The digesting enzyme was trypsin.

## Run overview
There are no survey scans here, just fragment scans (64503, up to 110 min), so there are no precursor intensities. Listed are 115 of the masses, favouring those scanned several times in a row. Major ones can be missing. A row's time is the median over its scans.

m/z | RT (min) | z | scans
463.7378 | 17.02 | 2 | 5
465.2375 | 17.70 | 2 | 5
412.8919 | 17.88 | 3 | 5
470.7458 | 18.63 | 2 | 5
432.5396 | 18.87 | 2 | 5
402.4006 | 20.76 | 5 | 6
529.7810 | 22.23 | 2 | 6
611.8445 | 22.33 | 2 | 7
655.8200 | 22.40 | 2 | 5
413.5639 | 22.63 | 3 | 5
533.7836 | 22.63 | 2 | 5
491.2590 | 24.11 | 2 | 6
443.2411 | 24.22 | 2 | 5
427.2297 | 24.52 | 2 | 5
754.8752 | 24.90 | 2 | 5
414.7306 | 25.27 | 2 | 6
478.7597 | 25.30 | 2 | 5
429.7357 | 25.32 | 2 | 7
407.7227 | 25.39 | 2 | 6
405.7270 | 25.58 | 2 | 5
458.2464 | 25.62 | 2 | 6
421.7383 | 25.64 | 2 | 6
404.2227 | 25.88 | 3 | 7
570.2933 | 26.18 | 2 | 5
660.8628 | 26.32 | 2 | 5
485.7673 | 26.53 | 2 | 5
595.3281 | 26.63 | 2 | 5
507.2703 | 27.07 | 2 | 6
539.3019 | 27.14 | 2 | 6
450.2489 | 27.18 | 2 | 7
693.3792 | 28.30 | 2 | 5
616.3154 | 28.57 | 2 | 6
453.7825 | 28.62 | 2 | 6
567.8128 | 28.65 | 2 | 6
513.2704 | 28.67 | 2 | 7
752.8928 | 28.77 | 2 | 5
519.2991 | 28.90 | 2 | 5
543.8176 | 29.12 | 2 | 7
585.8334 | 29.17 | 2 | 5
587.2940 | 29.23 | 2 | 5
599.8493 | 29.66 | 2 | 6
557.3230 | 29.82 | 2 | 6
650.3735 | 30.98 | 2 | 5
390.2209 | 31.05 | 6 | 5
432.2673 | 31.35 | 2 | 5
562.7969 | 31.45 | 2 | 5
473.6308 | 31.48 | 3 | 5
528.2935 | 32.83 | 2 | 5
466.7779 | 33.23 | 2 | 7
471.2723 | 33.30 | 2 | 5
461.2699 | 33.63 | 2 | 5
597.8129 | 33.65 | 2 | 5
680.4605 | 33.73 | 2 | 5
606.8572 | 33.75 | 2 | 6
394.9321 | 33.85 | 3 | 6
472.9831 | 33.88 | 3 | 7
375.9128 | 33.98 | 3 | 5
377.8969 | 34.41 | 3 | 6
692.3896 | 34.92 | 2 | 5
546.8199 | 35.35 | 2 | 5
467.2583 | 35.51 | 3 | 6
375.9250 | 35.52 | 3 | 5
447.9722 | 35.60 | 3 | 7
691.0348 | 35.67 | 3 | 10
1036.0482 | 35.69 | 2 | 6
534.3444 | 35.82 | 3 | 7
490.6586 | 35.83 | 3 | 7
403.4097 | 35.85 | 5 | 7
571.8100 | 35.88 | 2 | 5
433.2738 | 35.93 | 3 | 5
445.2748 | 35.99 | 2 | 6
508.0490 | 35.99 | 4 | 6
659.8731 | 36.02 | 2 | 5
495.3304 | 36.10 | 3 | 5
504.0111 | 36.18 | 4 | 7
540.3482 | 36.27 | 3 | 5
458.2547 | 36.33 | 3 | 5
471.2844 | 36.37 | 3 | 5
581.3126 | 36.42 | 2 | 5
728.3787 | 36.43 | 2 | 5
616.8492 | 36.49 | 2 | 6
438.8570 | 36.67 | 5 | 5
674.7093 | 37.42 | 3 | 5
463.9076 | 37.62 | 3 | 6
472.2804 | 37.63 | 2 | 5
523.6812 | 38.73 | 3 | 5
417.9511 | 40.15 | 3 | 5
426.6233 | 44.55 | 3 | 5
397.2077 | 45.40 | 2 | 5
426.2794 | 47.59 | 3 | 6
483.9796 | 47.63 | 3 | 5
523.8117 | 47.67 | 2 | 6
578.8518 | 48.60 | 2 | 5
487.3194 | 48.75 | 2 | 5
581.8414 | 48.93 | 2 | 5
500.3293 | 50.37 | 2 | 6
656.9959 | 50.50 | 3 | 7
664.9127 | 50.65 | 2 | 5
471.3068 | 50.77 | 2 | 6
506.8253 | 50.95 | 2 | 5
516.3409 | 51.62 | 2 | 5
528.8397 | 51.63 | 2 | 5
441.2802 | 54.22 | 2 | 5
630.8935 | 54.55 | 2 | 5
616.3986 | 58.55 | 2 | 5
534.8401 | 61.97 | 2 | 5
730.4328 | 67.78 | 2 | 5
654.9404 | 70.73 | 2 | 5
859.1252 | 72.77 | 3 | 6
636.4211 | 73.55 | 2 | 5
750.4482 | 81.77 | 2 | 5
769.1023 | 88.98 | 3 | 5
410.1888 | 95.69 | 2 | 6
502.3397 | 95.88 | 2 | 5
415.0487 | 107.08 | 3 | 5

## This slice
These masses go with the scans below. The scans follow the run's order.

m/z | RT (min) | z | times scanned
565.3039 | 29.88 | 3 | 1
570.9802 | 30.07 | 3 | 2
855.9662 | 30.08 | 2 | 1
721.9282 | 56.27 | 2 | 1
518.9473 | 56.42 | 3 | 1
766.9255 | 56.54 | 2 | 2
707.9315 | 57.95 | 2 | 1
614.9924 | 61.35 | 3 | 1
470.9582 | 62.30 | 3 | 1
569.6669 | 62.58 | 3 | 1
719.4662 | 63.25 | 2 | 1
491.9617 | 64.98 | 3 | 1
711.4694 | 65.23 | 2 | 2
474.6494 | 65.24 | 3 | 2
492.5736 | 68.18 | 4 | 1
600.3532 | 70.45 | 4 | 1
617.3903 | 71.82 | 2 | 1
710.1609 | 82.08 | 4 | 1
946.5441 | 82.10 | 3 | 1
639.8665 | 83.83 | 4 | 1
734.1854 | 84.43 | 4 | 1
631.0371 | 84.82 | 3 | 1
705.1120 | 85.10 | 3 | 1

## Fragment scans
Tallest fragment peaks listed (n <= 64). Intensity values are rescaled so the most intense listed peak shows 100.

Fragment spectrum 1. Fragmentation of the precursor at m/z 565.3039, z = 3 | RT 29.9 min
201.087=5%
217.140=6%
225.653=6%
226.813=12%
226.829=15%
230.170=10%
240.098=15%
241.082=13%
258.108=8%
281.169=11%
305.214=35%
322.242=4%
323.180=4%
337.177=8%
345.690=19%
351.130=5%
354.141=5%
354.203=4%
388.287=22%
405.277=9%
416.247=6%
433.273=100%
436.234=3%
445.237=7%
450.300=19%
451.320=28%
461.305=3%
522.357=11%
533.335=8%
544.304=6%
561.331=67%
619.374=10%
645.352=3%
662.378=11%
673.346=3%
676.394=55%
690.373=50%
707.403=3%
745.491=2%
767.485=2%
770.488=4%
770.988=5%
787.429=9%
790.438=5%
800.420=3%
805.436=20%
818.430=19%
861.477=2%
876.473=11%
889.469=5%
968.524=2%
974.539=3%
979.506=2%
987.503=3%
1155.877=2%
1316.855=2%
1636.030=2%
Peak assignments: 451.320 = y1 +K[TMTpro], 522.357 = y2 +A, 619.374 = y3 +N[Ammonia-loss], 676.394 = y4 +G, 805.436 = y5 +E, 876.473 = y6 +A, 433.273 = b1 +[TMTpro]-Q, 561.331 = b2 +Q, 690.373 = b3 +E, 818.430 = b4 +Q, 889.469 = b5 +A, 787.429 = y5-H2O, 987.503 = y7-NH3, 544.304 = b2-NH3, 673.346 = b3-NH3, 800.420 = b4-H2O, 405.277 = a1, 533.335 = a2, 662.378 = a3, 790.438 = a4, 861.477 = a5, 201.087 = int. AE, 240.098 = int. QE-H2O, 258.108 = int. QE, 305.214 = tag ion
Peptide: [TMTpro]-QQEQAEGN[Ammonia-loss]AK[TMTpro], probability 75%; something else, probability 25%

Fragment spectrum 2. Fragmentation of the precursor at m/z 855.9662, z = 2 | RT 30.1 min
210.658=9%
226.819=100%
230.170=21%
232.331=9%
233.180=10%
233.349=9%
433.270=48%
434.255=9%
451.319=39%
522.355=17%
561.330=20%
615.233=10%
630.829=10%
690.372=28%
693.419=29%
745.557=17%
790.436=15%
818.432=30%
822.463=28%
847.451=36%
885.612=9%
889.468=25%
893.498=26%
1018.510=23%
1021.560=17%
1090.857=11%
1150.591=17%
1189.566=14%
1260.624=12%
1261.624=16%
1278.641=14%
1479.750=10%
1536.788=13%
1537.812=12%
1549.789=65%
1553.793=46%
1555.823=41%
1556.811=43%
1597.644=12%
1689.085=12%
Peak assignments: 451.319 = y1 +K[TMTpro], 522.355 = y2 +A, 693.419 = y4 +GN, 822.463 = y5 +E, 893.498 = y6 +A, 1021.560 = y7 +Q, 1150.591 = y8 +E, 433.270 = b1 +[TMTpro]-Q, 561.330 = b2 +Q, 690.372 = b3 +E, 818.432 = b4 +Q, 889.468 = b5 +A, 1018.510 = b6 +E, 1189.566 = b8 +GN, 1261.624 = y9-NH3, 630.829 = y9-H2O 2+, 790.436 = a4, 847.451 = precursor-NH3 2+
Peptide: [TMTpro]-QQEQAEGNAK[TMTpro], probability 99%

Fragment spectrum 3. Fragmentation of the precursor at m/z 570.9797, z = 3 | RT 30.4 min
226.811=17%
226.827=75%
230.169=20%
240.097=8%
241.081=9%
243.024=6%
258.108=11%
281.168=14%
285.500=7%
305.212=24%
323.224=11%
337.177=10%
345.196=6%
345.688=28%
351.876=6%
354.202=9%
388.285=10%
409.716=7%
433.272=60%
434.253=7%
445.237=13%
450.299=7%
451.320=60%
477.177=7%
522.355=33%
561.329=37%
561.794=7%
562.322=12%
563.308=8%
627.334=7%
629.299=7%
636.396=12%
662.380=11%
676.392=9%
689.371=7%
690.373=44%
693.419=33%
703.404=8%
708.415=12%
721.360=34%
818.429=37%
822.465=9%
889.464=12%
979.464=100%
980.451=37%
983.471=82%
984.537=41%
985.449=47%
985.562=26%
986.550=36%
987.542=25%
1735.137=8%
The same neutral mass as scan 2, at another charge and at about the same time. Shared peaks include scan 2's b2, b3, b4, b5, y1, y2, y4 and y5.
Peak assignments: 451.320 = y1 +K[TMTpro], 522.355 = y2 +A, 636.396 = y3 +N, 693.419 = y4 +G, 822.465 = y5 +E, 433.272 = b1 +[TMTpro]-Q, 561.329 = b2 +Q, 690.373 = b3 +E, 818.429 = b4 +Q, 889.464 = b5 +A, 676.392 = y4-NH3, 662.380 = a3, 240.097 = int. AEG-H2O, 258.108 = int. AEG, 305.212 = tag ion
Peptide: [TMTpro]-QQEQAEGNAK[TMTpro], probability 99%

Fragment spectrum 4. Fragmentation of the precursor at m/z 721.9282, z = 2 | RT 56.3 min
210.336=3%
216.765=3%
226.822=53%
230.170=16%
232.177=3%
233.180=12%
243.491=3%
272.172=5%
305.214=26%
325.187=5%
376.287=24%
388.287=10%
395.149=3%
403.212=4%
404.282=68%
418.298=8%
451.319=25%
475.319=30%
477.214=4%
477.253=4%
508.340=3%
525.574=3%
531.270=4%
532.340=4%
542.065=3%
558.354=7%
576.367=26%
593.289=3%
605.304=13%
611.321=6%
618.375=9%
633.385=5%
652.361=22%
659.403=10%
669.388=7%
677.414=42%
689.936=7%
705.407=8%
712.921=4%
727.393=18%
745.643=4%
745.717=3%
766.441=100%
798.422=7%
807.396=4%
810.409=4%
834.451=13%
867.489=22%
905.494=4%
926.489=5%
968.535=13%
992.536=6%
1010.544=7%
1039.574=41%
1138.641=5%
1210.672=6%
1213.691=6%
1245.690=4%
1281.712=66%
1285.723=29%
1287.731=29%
Peak assignments: 451.319 = y1 +K[TMTpro], 669.388 = y2 +W[Dioxidation], 766.441 = y3 +P, 867.489 = y4 +T, 968.535 = y5 +T, 1039.574 = y6 +A, 404.282 = b1 +[TMTpro]-V, 475.319 = b2 +A, 576.367 = b3 +T, 677.414 = b4 +T, 992.536 = b6 +PW[Dioxidation], 652.361 = y2-NH3, 558.354 = b3-H2O, 659.403 = b4-H2O, 376.287 = a1, 712.921 = precursor-H2O 2+, 305.214 = tag ion
Peptide: [TMTpro]-VATTPW[Dioxidation]K[TMTpro], probability 90%

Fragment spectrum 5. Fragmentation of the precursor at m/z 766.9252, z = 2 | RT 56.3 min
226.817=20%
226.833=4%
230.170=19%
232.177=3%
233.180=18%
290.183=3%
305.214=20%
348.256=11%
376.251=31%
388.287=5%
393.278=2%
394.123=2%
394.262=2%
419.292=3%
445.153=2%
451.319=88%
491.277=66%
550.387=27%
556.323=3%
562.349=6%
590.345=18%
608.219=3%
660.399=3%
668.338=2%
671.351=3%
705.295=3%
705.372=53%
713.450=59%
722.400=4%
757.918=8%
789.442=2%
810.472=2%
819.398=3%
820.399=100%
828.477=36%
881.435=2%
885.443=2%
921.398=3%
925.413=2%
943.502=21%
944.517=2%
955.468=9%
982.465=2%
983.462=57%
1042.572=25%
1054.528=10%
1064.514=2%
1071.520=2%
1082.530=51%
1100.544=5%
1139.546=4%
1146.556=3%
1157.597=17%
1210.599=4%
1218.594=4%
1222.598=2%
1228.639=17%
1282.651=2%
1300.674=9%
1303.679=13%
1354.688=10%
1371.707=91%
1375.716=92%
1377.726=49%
Peak assignments: 451.319 = y1 +K[TMTpro], 550.387 = y2 +V, 713.450 = y3 +Y, 828.477 = y4 +D, 943.502 = y5 +D, 1042.572 = y6 +V, 1157.597 = y7 +D, 376.251 = b1 +[TMTpro]-A, 491.277 = b2 +D, 590.345 = b3 +V, 705.372 = b4 +D, 820.399 = b5 +D, 983.462 = b6 +Y, 1082.530 = b7 +V, 810.472 = y4-H2O, 1064.514 = b7-H2O, 348.256 = a1, 562.349 = a3, 955.468 = a6, 1054.528 = a7, 757.918 = precursor-H2O 2+, 394.123 = int. DDY, 445.153 = int. DVDD, 305.214 = tag ion
Peptide: [TMTpro]-ADVDDYVK[TMTpro], probability 99%

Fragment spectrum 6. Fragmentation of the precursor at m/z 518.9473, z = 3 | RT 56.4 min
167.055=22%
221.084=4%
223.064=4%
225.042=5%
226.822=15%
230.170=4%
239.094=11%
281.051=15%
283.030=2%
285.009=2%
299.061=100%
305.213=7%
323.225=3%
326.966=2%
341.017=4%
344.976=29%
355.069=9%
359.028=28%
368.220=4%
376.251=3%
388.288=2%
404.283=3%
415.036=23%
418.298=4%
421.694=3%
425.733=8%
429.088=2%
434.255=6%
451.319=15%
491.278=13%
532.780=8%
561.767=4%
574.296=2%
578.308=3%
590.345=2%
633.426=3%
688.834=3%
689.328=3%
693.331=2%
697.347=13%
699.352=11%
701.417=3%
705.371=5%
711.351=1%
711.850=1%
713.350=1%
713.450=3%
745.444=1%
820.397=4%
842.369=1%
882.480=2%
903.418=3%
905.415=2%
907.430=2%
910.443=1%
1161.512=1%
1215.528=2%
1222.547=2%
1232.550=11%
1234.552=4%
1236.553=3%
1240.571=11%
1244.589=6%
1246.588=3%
Peak assignments: 451.319 = y1 +K[TMTpro], 713.450 = y3 +YV, 425.733 = y4 2+ +D[Cation:Na], 532.780 = y6 2+ +VD, 376.251 = b1 +[TMTpro]-A, 491.278 = b2 +D, 590.345 = b3 +V, 705.371 = b4 +D, 305.213 = tag ion
Peptide: [TMTpro]-ADVDDYVK[TMTpro] + a sodium ion in place of a proton (+21.982 Da) (site open), probability 40%; something else, probability 60%

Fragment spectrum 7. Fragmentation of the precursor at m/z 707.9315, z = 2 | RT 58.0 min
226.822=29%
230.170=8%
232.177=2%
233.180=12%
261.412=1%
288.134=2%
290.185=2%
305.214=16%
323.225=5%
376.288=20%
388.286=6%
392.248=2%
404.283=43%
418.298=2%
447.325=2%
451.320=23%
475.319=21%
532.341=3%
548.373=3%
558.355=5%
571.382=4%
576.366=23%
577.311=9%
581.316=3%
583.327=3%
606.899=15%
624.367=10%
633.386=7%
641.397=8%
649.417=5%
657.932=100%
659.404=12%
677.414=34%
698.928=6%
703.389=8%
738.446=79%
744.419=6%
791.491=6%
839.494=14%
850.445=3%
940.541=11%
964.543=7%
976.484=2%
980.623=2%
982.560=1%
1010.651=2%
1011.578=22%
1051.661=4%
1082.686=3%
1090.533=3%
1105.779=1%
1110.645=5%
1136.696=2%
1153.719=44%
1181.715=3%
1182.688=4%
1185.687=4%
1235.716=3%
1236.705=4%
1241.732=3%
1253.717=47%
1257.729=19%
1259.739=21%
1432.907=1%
Compared with scan 4, this peptide measures about 27.99 Da lighter. The peaks in common include scan 4's b1, b2, b3, b4 and y1. Shifted by that mass: that scan's b6 to 964.543, y2 to 641.397, y3 to 738.446, y4 to 839.494, y5 to 940.541.
Peak assignments: 451.320 = y1 +K[TMTpro], 641.397 = y2 +W[Trp->Kynurenin], 738.446 = y3 +P, 839.494 = y4 +T, 940.541 = y5 +T, 1011.578 = y6 +A, 404.283 = b1 +[TMTpro]-V, 475.319 = b2 +A, 576.366 = b3 +T, 677.414 = b4 +T, 964.543 = b6 +PW[Trp->Kynurenin], 624.367 = y2-NH3, 558.355 = b3-H2O, 659.404 = b4-H2O, 376.288 = a1, 447.325 = a2, 548.373 = a3, 649.417 = a4, 698.928 = precursor-H2O 2+, 288.134 = int. PW[Trp->Kynurenin], 305.214 = tag ion
Peptide: [TMTpro]-VATTPW[Trp->Kynurenin]K[TMTpro], probability 90%

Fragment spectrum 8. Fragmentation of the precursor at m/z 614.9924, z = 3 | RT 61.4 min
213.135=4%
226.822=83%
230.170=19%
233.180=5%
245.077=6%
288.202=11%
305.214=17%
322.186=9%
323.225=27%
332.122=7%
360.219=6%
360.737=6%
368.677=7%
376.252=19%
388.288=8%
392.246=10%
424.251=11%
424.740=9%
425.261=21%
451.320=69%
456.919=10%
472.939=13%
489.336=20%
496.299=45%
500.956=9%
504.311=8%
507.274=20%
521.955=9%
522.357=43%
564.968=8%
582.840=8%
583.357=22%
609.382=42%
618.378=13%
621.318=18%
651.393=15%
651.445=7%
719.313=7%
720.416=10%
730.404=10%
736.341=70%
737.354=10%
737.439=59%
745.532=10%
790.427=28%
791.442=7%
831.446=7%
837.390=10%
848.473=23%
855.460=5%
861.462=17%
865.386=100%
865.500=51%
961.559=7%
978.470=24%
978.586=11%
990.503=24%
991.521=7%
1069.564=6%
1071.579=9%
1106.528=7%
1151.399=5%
Peak assignments: 288.202 = y2 +LR, 425.261 = y3 +H, 213.135 = y3 2+, 496.299 = y4 +A, 609.382 = y5 +I, 737.439 = y6 +Q, 865.500 = y7 +Q, 978.586 = y8 +L, 392.246 = b1 +[TMTpro]-S, 507.274 = b2 +D, 621.318 = b3 +N, 736.341 = b4 +D, 865.386 = b5 +E, 978.470 = b6 +L, 1106.528 = b7 +Q, 720.416 = y6-NH3, 848.473 = y7-NH3, 424.740 = y7-NH3 2+, 961.559 = y8-NH3, 719.313 = b4-NH3, 837.390 = a5, 245.077 = int. DE, 322.186 = int. IAH, 305.214 = tag ion
Peptide: [TMTpro]-SDNDELQQIAHLR, probability 99%

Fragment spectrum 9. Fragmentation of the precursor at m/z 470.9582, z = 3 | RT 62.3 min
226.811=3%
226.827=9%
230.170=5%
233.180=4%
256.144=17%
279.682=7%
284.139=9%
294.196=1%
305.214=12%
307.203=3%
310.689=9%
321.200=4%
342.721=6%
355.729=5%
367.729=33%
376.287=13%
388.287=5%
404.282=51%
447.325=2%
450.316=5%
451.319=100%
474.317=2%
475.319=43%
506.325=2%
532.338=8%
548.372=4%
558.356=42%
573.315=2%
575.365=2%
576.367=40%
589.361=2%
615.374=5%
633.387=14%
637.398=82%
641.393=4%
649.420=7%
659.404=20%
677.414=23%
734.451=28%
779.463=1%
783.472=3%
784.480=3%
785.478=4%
Relative to scan 7, the neutral mass is about 4.00 Da lighter. The peaks in common include that scan's b1, b2, b3, b4 and y1. Moved by the same mass: that scan's y2 to 637.398, y3 to 734.451.
Peak assignments: 451.319 = y1 +K[TMTpro], 637.398 = y2 +W, 734.451 = y3 +P, 367.729 = y3 2+, 404.282 = b1 +[TMTpro]-V, 475.319 = b2 +A, 576.367 = b3 +T, 677.414 = b4 +T, 310.689 = y2-NH3 2+, 558.356 = b3-H2O, 659.404 = b4-H2O, 376.287 = a1, 447.325 = a2, 548.372 = a3, 649.420 = a4, 256.144 = int. PW-CO, 284.139 = int. PW, 305.214 = tag ion
Peptide: [TMTpro]-VATTPWK[TMTpro], probability 98%

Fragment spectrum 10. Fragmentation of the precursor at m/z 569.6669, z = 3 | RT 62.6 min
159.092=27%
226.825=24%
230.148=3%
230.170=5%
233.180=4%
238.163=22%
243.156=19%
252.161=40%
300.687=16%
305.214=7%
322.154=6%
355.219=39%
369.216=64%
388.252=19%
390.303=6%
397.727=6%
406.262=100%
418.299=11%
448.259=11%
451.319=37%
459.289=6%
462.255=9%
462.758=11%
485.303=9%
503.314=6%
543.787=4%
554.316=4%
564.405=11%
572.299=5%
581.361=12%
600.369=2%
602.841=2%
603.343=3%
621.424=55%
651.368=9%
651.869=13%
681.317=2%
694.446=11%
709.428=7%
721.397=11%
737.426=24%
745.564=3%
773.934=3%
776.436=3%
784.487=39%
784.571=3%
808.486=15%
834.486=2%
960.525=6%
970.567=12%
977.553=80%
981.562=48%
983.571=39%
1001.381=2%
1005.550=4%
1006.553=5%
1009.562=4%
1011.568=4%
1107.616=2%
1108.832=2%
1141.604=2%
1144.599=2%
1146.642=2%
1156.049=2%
Peak assignments: 451.319 = y1 +K[TMTpro], 564.405 = y2 +L, 621.424 = y3 +G, 784.487 = y4 +Y, 970.567 = y5 +W, 1107.616 = y6 +H, 554.316 = y6 2+, 602.841 = y7 2+ +P, 651.368 = y8 2+ +P, 406.262 = b1 +[TMTpro]-T, 503.314 = b2 +P, 600.369 = b3 +P, 737.426 = b4 +H, 369.216 = b4 2+, 462.255 = b5 2+ +W, 543.787 = b6 2+ +Y, 572.299 = b7 2+ +G, 485.303 = b2-H2O, 709.428 = a4, 681.317 = int. PPHWY, 159.092 = imm(W), 305.214 = tag ion, 603.343 = y7 2+ isotope, 651.869 = y8 2+ isotope
Peptide: [TMTpro]-TPPHWYGLK[TMTpro], probability 99%

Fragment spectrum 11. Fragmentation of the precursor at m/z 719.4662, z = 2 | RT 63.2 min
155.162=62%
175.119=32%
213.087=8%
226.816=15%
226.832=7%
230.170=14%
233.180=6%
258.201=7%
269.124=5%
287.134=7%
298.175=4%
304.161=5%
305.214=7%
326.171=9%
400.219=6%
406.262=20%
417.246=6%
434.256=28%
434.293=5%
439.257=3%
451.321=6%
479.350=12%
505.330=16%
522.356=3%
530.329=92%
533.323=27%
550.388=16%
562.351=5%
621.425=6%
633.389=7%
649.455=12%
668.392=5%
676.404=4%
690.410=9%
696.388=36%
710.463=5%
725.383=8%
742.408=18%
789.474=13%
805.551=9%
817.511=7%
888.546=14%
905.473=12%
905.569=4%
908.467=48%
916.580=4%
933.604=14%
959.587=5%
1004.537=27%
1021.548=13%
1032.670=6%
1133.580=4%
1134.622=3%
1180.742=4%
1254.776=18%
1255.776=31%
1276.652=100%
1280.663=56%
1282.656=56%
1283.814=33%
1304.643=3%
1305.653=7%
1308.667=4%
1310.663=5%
Peak assignments: 451.321 = y1 +K[TMTpro], 522.356 = y2 +A, 805.551 = y5 +GII, 1032.670 = y7 +IN, 406.262 = b1 +[TMTpro]-T, 633.389 = b3 +IN, 690.410 = b4 +G, 916.580 = b6 +II, 434.293 = y1-NH3, 505.330 = y2-NH3, 710.463 = precursor-H2O 2+, 305.214 = tag ion
Peptide: [TMTpro]-TINGIIAK[TMTpro], probability 65%; something else, probability 35%
Probable second peptide in the scan: [TMTpro]-EVYPDIIER (2+), giving 175.119 = y1, 304.161 = y2, 417.246 = y3, 530.329 = y4, 533.323 = b2, 696.388 = b3, 742.408 = y6, 905.473 = y7, 908.467 = b5, 1004.537 = y8, 1021.548 = b6

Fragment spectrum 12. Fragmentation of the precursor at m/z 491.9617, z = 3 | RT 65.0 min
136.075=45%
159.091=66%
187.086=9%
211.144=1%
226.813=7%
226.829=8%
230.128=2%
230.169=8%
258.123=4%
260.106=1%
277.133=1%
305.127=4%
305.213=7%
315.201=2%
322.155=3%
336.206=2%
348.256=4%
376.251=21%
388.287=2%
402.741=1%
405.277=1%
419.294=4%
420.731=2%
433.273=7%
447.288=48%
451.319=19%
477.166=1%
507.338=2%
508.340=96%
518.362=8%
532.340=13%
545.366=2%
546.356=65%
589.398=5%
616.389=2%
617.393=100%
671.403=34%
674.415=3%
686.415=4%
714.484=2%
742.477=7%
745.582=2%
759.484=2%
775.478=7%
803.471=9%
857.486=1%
Peak assignments: 451.319 = y1 +K[TMTpro], 508.340 = y2 +G, 671.403 = y3 +Y, 336.206 = y3 2+, 857.486 = y4 +W, 376.251 = b1 +[TMTpro]-A, 447.288 = b2 +A, 546.356 = b3 +V, 617.393 = b4 +A, 803.471 = b5 +W, 420.731 = y4-NH3 2+, 348.256 = a1, 419.294 = a2, 518.362 = a3, 589.398 = a4, 775.478 = a5, 230.128 = int. AW-CO, 258.123 = int. AW, 136.075 = imm(Y), 159.091 = imm(W), 305.213 = tag ion
Peptide: [TMTpro]-AAVAWYGK[TMTpro], probability 99%

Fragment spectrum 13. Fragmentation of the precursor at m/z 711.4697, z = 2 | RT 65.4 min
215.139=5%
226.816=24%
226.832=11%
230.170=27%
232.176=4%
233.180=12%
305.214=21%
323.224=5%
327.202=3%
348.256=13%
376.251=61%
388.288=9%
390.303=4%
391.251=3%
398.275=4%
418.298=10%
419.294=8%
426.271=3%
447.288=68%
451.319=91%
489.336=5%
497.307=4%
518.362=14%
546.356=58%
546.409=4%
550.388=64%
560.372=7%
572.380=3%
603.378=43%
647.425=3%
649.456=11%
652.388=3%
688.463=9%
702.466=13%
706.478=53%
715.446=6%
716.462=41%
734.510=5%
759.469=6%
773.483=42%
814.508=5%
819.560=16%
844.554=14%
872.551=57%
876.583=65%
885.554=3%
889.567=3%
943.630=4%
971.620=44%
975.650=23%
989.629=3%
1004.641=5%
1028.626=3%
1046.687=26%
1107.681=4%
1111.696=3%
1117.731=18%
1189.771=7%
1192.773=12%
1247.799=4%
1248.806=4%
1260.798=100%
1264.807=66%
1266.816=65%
Peak assignments: 451.319 = y1 +K[TMTpro], 550.388 = y2 +V, 649.456 = y3 +V, 706.478 = y4 +G, 819.560 = y5 +L, 876.583 = y6 +G, 975.650 = y7 +V, 1046.687 = y8 +A, 376.251 = b1 +[TMTpro]-A, 447.288 = b2 +A, 546.356 = b3 +V, 603.378 = b4 +G, 716.462 = b5 +L, 773.483 = b6 +G, 872.551 = b7 +V, 971.620 = b8 +V, 688.463 = y4-H2O, 348.256 = a1, 419.294 = a2, 518.362 = a3, 844.554 = a7, 943.630 = a8, 702.466 = precursor-H2O 2+, 327.202 = int. VGLG, 305.214 = tag ion
Peptide: [TMTpro]-AAVGLGVVK[TMTpro], probability 99%
Probable second peptide in the scan: [TMTpro]-IAAQALVK[TMTpro] (2+), giving 489.336 = b2, 560.372 = b3, 734.510 = y4, 759.469 = b5, 1004.641 = y7

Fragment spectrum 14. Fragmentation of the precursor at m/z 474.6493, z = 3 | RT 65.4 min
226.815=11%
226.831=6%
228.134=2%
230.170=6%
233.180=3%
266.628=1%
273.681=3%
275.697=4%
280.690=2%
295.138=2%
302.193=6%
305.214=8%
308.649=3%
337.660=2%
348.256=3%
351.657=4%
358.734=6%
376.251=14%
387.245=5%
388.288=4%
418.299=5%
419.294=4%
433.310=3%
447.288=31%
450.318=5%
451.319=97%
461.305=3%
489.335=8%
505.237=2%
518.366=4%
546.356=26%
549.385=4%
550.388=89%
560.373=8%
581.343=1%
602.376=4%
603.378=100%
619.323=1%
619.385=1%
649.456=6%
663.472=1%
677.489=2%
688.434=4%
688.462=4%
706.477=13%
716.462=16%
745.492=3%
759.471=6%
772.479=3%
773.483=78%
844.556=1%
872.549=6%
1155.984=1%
The same neutral mass as scan 13, in a different charge state and at about the same time. The peaks in common include that scan's b4, b5, b6, b7, y1, y2, y3 and y4.
Peak assignments: 451.319 = y1 +K[TMTpro], 550.388 = y2 +V, 275.697 = y2 2+, 649.456 = y3 +V, 706.477 = y4 +G, 376.251 = b1 +[TMTpro]-A, 447.288 = b2 +A, 546.356 = b3 +V, 603.378 = b4 +G, 716.462 = b5 +L, 773.483 = b6 +G, 872.549 = b7 +V, 433.310 = y1-H2O, 688.462 = y4-H2O, 348.256 = a1, 419.294 = a2, 518.366 = a3, 745.492 = a6, 844.556 = a7, 228.134 = int. AVG, 305.214 = tag ion
Peptide: [TMTpro]-AAVGLGVVK[TMTpro], probability 99%
Probable second peptide in the scan: [TMTpro]-IAAQALVK[TMTpro] (3+), giving 489.335 = b2, 560.373 = b3, 663.472 = y3, 688.434 = b4, 759.471 = b5

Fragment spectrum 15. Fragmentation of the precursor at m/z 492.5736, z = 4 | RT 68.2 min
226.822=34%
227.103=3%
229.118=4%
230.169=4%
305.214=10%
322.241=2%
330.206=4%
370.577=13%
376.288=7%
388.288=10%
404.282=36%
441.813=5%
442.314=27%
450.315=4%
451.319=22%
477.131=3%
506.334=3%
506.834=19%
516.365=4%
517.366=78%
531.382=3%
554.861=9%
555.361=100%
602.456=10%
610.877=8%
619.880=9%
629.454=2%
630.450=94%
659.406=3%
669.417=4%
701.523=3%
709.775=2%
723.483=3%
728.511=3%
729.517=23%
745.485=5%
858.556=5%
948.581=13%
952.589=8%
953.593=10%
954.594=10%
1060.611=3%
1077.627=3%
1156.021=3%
Peak assignments: 451.319 = y1 +K[TMTpro], 442.314 = y2 2+ +K[TMTpro], 506.834 = y3 2+ +E, 555.361 = y4 2+ +P, 370.577 = y4 3+, 619.880 = y5 2+ +E, 669.417 = y6 2+ +V, 404.282 = b1 +[TMTpro]-V, 517.366 = b2 +L, 630.450 = b3 +L, 729.517 = b4 +V, 858.556 = b5 +E, 610.877 = y5-H2O 2+, 376.288 = a1, 602.456 = a3, 701.523 = a4, 227.103 = int. EP, 229.118 = int. VE, 659.406 = int. PEK[TMTpro], 305.214 = tag ion
Peptide: [TMTpro]-VLLVEPEK[TMTpro]K[TMTpro], probability 99%

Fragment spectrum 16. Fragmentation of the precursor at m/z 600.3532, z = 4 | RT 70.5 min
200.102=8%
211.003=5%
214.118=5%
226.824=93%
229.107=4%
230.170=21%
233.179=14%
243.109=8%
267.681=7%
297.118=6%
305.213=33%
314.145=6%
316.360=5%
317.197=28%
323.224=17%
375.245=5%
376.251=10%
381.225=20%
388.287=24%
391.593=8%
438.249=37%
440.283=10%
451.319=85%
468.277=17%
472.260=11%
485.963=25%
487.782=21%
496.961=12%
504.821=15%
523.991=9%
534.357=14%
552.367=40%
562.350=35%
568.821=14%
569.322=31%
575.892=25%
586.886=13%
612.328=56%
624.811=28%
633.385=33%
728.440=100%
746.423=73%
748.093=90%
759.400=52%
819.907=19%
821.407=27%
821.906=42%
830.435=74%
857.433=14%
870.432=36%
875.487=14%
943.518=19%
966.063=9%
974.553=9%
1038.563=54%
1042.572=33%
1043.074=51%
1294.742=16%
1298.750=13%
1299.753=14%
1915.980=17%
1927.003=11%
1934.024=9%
Peak assignments: 451.319 = y1 +K[TMTpro], 575.892 = y5 2+, 728.440 = y8 2+ +PAD[Cation:Na], 485.963 = y8 3+, 966.063 = y13 2+, 468.277 = b1 +[TMTpro]-Y, 612.328 = b3 +SG, 759.400 = b4 +F, 830.435 = b5 +A, 943.518 = b6 +L, 440.283 = a1, 305.213 = tag ion
Peptide: [TMTpro]-YSGFALPADK[TMTpro]PAVK[TMTpro] with a sodium ion in place of a proton (+21.982 Da); the site is not settled, probability 90%

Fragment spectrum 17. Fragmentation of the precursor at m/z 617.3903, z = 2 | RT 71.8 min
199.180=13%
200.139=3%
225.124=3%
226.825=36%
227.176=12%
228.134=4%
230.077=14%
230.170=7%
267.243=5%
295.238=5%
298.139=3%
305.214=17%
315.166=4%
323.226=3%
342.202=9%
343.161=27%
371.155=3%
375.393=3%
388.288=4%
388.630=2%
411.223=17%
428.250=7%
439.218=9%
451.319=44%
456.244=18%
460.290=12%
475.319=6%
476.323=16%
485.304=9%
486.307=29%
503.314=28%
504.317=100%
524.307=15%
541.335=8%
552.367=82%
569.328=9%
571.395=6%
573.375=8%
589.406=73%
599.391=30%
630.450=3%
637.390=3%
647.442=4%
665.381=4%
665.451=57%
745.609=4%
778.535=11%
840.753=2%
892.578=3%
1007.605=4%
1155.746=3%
Peak assignments: 451.319 = y1 +K[TMTpro], 552.367 = y2 +T, 665.451 = y3 +L, 778.535 = y4 +L, 892.578 = y5 +N, 1007.605 = y6 +D, 227.176 = b2 +LL, 342.202 = b3 +D, 456.244 = b4 +N, 569.328 = b5 +L, 647.442 = y3-H2O, 439.218 = b4-NH3, 665.381 = b6-NH3, 199.180 = a2, 428.250 = a4, 541.335 = a5, 343.161 = int. LDN, 305.214 = tag ion
Peptide: LLDNLLTK[TMTpro], probability 99%

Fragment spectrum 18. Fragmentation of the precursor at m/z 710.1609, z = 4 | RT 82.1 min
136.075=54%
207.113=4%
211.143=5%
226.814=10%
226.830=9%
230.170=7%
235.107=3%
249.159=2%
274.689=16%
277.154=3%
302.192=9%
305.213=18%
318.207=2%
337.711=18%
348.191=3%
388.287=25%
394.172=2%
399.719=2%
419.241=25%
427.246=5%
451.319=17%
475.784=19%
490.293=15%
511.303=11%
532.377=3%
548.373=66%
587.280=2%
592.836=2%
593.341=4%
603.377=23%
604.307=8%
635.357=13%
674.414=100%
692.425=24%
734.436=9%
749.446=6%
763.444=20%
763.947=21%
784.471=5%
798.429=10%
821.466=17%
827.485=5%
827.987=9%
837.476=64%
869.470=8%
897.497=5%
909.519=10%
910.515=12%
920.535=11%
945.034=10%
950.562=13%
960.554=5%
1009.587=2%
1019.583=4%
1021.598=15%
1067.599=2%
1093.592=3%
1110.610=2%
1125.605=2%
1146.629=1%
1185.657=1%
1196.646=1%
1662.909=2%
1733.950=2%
Peak assignments: 451.319 = y1 +K[TMTpro], 548.373 = y2 +P, 274.689 = y2 2+, 318.207 = y3 2+ +S, 692.425 = y4 +G, 821.466 = y5 +E, 920.535 = y6 +V, 827.485 = y10 2+, 490.293 = b2 +[TMTpro]-NA, 603.377 = b3 +L, 674.414 = b4 +A, 837.476 = b5 +Y, 950.562 = b6 +L, 1021.598 = b7 +A, 337.711 = y4-H2O 2+, 1093.592 = b15-NH3 2+, 207.113 = int. AY-CO, 235.107 = int. AY, 249.159 = int. YL-CO, 277.154 = int. YL, 348.191 = int. LAY, 532.377 = int. K[TMTpro]V, 734.436 = int. SDK[TMTpro]V, 798.429 = int. YSDK[TMTpro], 136.075 = imm(Y), 305.213 = tag ion, 827.987 = y10 2+ isotope
Peptide: [TMTpro]-NALAYLAYSDK[TMTpro]VVEGSPK[TMTpro], probability 99%

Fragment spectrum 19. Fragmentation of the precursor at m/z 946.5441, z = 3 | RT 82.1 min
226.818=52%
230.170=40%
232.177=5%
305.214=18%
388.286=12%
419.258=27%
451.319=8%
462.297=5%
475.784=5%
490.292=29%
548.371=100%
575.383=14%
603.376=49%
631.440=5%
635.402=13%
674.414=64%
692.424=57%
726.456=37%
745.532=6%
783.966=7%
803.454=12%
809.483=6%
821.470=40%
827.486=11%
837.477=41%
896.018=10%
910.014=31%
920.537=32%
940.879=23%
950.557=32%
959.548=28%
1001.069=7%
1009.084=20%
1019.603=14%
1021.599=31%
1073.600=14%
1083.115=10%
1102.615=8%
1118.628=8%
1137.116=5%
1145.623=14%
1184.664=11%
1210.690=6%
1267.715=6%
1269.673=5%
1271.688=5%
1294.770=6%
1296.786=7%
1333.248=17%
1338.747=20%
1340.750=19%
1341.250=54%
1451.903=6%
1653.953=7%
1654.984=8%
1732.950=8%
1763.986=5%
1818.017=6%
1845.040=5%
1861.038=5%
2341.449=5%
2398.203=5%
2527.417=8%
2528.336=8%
The same neutral mass as scan 18, in a different charge state and at about the same time. The peaks in common include scan 18's b6, b7, y1, y2, y4, y5, y6 and y10 2+.
Peak assignments: 451.319 = y1 +K[TMTpro], 548.371 = y2 +P, 635.402 = y3 +S, 692.424 = y4 +G, 821.470 = y5 +E, 920.537 = y6 +V, 1019.603 = y7 +V, 1451.903 = y8 +K[TMTpro], 726.456 = y8 2+, 783.966 = y9 2+ +D, 1653.953 = y10 +S, 827.486 = y10 2+, 1001.069 = y13 2+ +LAY, 419.258 = b1 +[TMTpro]-N, 490.292 = b2 +A, 603.376 = b3 +L, 674.414 = b4 +A, 837.477 = b5 +Y, 950.557 = b6 +L, 1021.599 = b7 +A, 1184.664 = b8 +Y, 1271.688 = b9 +S, 910.014 = b11 2+ +DK[TMTpro], 959.548 = b12 2+ +V, 1009.084 = b13 2+ +V, 1073.600 = b14 2+ +E, 1145.623 = b16 2+ +GS, 803.454 = y5-H2O, 1137.116 = b16-NH3 2+, 462.297 = a2, 575.383 = a3, 809.483 = a5, 940.879 = precursor-NH3 3+, 631.440 = int. K[TMTpro]VV, 305.214 = tag ion
Peptide: [TMTpro]-NALAYLAYSDK[TMTpro]VVEGSPK[TMTpro], probability 99%

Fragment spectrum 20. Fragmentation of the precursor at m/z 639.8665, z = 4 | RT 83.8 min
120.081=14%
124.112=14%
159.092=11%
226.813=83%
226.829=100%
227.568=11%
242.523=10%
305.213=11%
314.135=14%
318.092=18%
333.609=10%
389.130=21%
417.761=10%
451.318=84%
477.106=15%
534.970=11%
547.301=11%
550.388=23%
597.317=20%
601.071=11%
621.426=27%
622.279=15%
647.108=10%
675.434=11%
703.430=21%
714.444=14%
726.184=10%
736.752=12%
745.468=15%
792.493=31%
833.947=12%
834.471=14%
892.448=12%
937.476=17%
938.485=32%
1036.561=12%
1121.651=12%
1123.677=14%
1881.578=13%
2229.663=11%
Peak assignments: no assignments
Peptide: unidentified

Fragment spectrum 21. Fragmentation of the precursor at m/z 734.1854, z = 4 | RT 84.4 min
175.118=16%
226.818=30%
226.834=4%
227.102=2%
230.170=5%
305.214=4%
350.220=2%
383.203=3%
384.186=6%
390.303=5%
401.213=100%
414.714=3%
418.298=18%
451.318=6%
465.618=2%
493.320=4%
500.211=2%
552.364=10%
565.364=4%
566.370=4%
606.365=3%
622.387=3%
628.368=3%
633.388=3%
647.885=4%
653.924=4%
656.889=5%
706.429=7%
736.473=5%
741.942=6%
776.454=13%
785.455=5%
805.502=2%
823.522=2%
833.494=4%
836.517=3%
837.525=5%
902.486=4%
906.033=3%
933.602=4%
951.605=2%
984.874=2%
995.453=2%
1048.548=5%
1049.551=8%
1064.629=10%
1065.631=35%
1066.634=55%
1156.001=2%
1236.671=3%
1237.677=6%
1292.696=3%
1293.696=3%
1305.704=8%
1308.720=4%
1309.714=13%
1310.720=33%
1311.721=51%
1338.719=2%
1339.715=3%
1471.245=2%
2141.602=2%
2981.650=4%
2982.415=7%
Peak assignments: 451.318 = y1 +K[TMTpro], 552.364 = y2 +T, 823.522 = y5 +GTL, 493.320 = b3 2+ +[TMTpro]-K[TMTpro]FT, 606.365 = b5 2+ +PE, 656.889 = b6 2+ +T, 706.429 = b7 2+ +V, 741.942 = b8 2+ +A, 785.455 = b9 2+ +S, 906.033 = b11 2+ +LQ, 805.502 = y5-H2O, 647.885 = b6-H2O 2+, 776.454 = b9-H2O 2+, 833.494 = b10-NH3 2+, 305.214 = tag ion
Peptide: [TMTpro]-K[TMTpro]FTPETVASLQAEVGTLTK[TMTpro] via the M+1 peak, probability 90%

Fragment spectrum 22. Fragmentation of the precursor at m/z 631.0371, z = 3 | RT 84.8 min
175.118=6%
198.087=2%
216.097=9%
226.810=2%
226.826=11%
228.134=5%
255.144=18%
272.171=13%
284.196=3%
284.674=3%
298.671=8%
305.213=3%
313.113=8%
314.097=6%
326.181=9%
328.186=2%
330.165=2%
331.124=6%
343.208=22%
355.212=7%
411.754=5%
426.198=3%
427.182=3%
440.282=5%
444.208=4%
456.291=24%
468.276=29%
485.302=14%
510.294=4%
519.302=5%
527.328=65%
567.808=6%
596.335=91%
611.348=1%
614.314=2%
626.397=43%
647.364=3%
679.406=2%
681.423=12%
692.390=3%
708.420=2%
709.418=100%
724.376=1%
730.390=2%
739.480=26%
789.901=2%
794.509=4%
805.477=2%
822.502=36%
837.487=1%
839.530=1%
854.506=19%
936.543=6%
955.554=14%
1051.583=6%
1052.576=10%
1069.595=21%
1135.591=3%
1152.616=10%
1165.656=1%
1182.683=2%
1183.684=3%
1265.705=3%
Peak assignments: 175.118 = y1 +R, 272.171 = y2 +P, 343.208 = y3 +A, 456.291 = y4 +I, 527.328 = y5 +A, 626.397 = y6 +V, 739.480 = y7 +L, 854.506 = y8 +D, 955.554 = y9 +T, 1069.595 = y10 +N, 1182.683 = y11 +L, 468.276 = b1 +[TMTpro]-Y, 596.335 = b2 +Q, 709.418 = b3 +L, 822.502 = b4 +L, 936.543 = b5 +N, 1152.616 = b7 +TD, 1265.705 = b8 +L, 255.144 = y2-NH3, 326.181 = y3-NH3, 837.487 = y8-NH3, 1051.583 = y10-H2O, 1052.576 = y10-NH3, 1165.656 = y11-NH3, 692.390 = b3-NH3, 805.477 = b4-NH3, 1135.591 = b7-NH3, 440.282 = a1, 681.423 = a3, 794.509 = a4, 198.087 = int. NT-H2O, 216.097 = int. NT, 228.134 = int. LN, 284.196 = int. LVA, 313.113 = int. NTD-H2O, 328.186 = int. DLV, 330.165 = int. TDL, 331.124 = int. NTD, 444.208 = int. LNTD, 305.213 = tag ion, 1183.684 = y11 isotope
Peptide: [TMTpro]-YQLLNTDLVAIAPR, probability 99%

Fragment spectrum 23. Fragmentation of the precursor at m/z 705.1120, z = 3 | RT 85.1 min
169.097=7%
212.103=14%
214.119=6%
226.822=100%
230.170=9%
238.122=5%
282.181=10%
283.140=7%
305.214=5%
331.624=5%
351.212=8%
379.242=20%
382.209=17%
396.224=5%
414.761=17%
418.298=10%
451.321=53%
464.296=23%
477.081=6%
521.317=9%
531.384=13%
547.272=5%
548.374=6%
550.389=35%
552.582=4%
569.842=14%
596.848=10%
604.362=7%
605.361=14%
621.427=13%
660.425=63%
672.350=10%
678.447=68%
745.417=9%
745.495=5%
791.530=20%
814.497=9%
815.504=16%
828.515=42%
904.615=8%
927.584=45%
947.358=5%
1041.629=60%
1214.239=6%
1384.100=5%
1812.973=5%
Peak assignments: 451.321 = y1 +K[TMTpro], 550.389 = y2 +V, 621.427 = y3 +A, 678.447 = y4 +G, 791.530 = y5 +I, 904.615 = y6 +L, 418.298 = b1 +[TMTpro]-I, 531.384 = b2 +I, 660.425 = b3 +E, 828.515 = b5 +PA, 927.584 = b6 +V, 1041.629 = b7 +N, 169.097 = int. PA, 212.103 = int. NP, 214.119 = int. VN, 282.181 = int. PAL, 283.140 = int. NPA, 382.209 = int. PAVN, 396.224 = int. NPAL, 305.214 = tag ion
Peptide: [TMTpro]-IIEPAVNPALIGAVK[TMTpro], probability 99%

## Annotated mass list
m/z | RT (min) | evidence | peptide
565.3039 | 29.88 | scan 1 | [TMTpro]-QQEQAEGN[Ammonia-loss]AK[TMTpro] (uncertain)
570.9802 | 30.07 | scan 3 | [TMTpro]-QQEQAEGNAK[TMTpro]
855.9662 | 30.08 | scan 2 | [TMTpro]-QQEQAEGNAK[TMTpro]
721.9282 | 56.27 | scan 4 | [TMTpro]-VATTPW[Dioxidation]K[TMTpro]
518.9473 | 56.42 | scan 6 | [TMTpro]-ADVDDYVK[TMTpro] with a sodium ion in place of a proton (+21.982 Da); the site is not settled (only a guess)
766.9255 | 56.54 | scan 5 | [TMTpro]-ADVDDYVK[TMTpro]
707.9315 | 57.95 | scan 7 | [TMTpro]-VATTPW[Trp->Kynurenin]K[TMTpro]
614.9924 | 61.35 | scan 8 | [TMTpro]-SDNDELQQIAHLR
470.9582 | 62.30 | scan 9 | [TMTpro]-VATTPWK[TMTpro]
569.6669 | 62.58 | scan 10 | [TMTpro]-TPPHWYGLK[TMTpro]
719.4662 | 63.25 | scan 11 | [TMTpro]-TINGIIAK[TMTpro] (uncertain)
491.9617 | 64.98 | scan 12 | [TMTpro]-AAVAWYGK[TMTpro]
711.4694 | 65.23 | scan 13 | [TMTpro]-AAVGLGVVK[TMTpro]
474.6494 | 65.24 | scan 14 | [TMTpro]-AAVGLGVVK[TMTpro]
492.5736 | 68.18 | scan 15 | [TMTpro]-VLLVEPEK[TMTpro]K[TMTpro]
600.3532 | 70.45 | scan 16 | [TMTpro]-YSGFALPADK[TMTpro]PAVK[TMTpro] with a sodium ion in place of a proton (+21.982 Da) (unlocalised)
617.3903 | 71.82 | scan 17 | LLDNLLTK[TMTpro]
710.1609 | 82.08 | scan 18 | [TMTpro]-NALAYLAYSDK[TMTpro]VVEGSPK[TMTpro]
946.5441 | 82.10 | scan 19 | [TMTpro]-NALAYLAYSDK[TMTpro]VVEGSPK[TMTpro]
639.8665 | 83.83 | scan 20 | unassigned
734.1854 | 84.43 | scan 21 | [TMTpro]-K[TMTpro]FTPETVASLQAEVGTLTK[TMTpro] via the M+1 peak
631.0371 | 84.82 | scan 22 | [TMTpro]-YQLLNTDLVAIAPR
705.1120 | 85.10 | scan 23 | [TMTpro]-IIEPAVNPALIGAVK[TMTpro]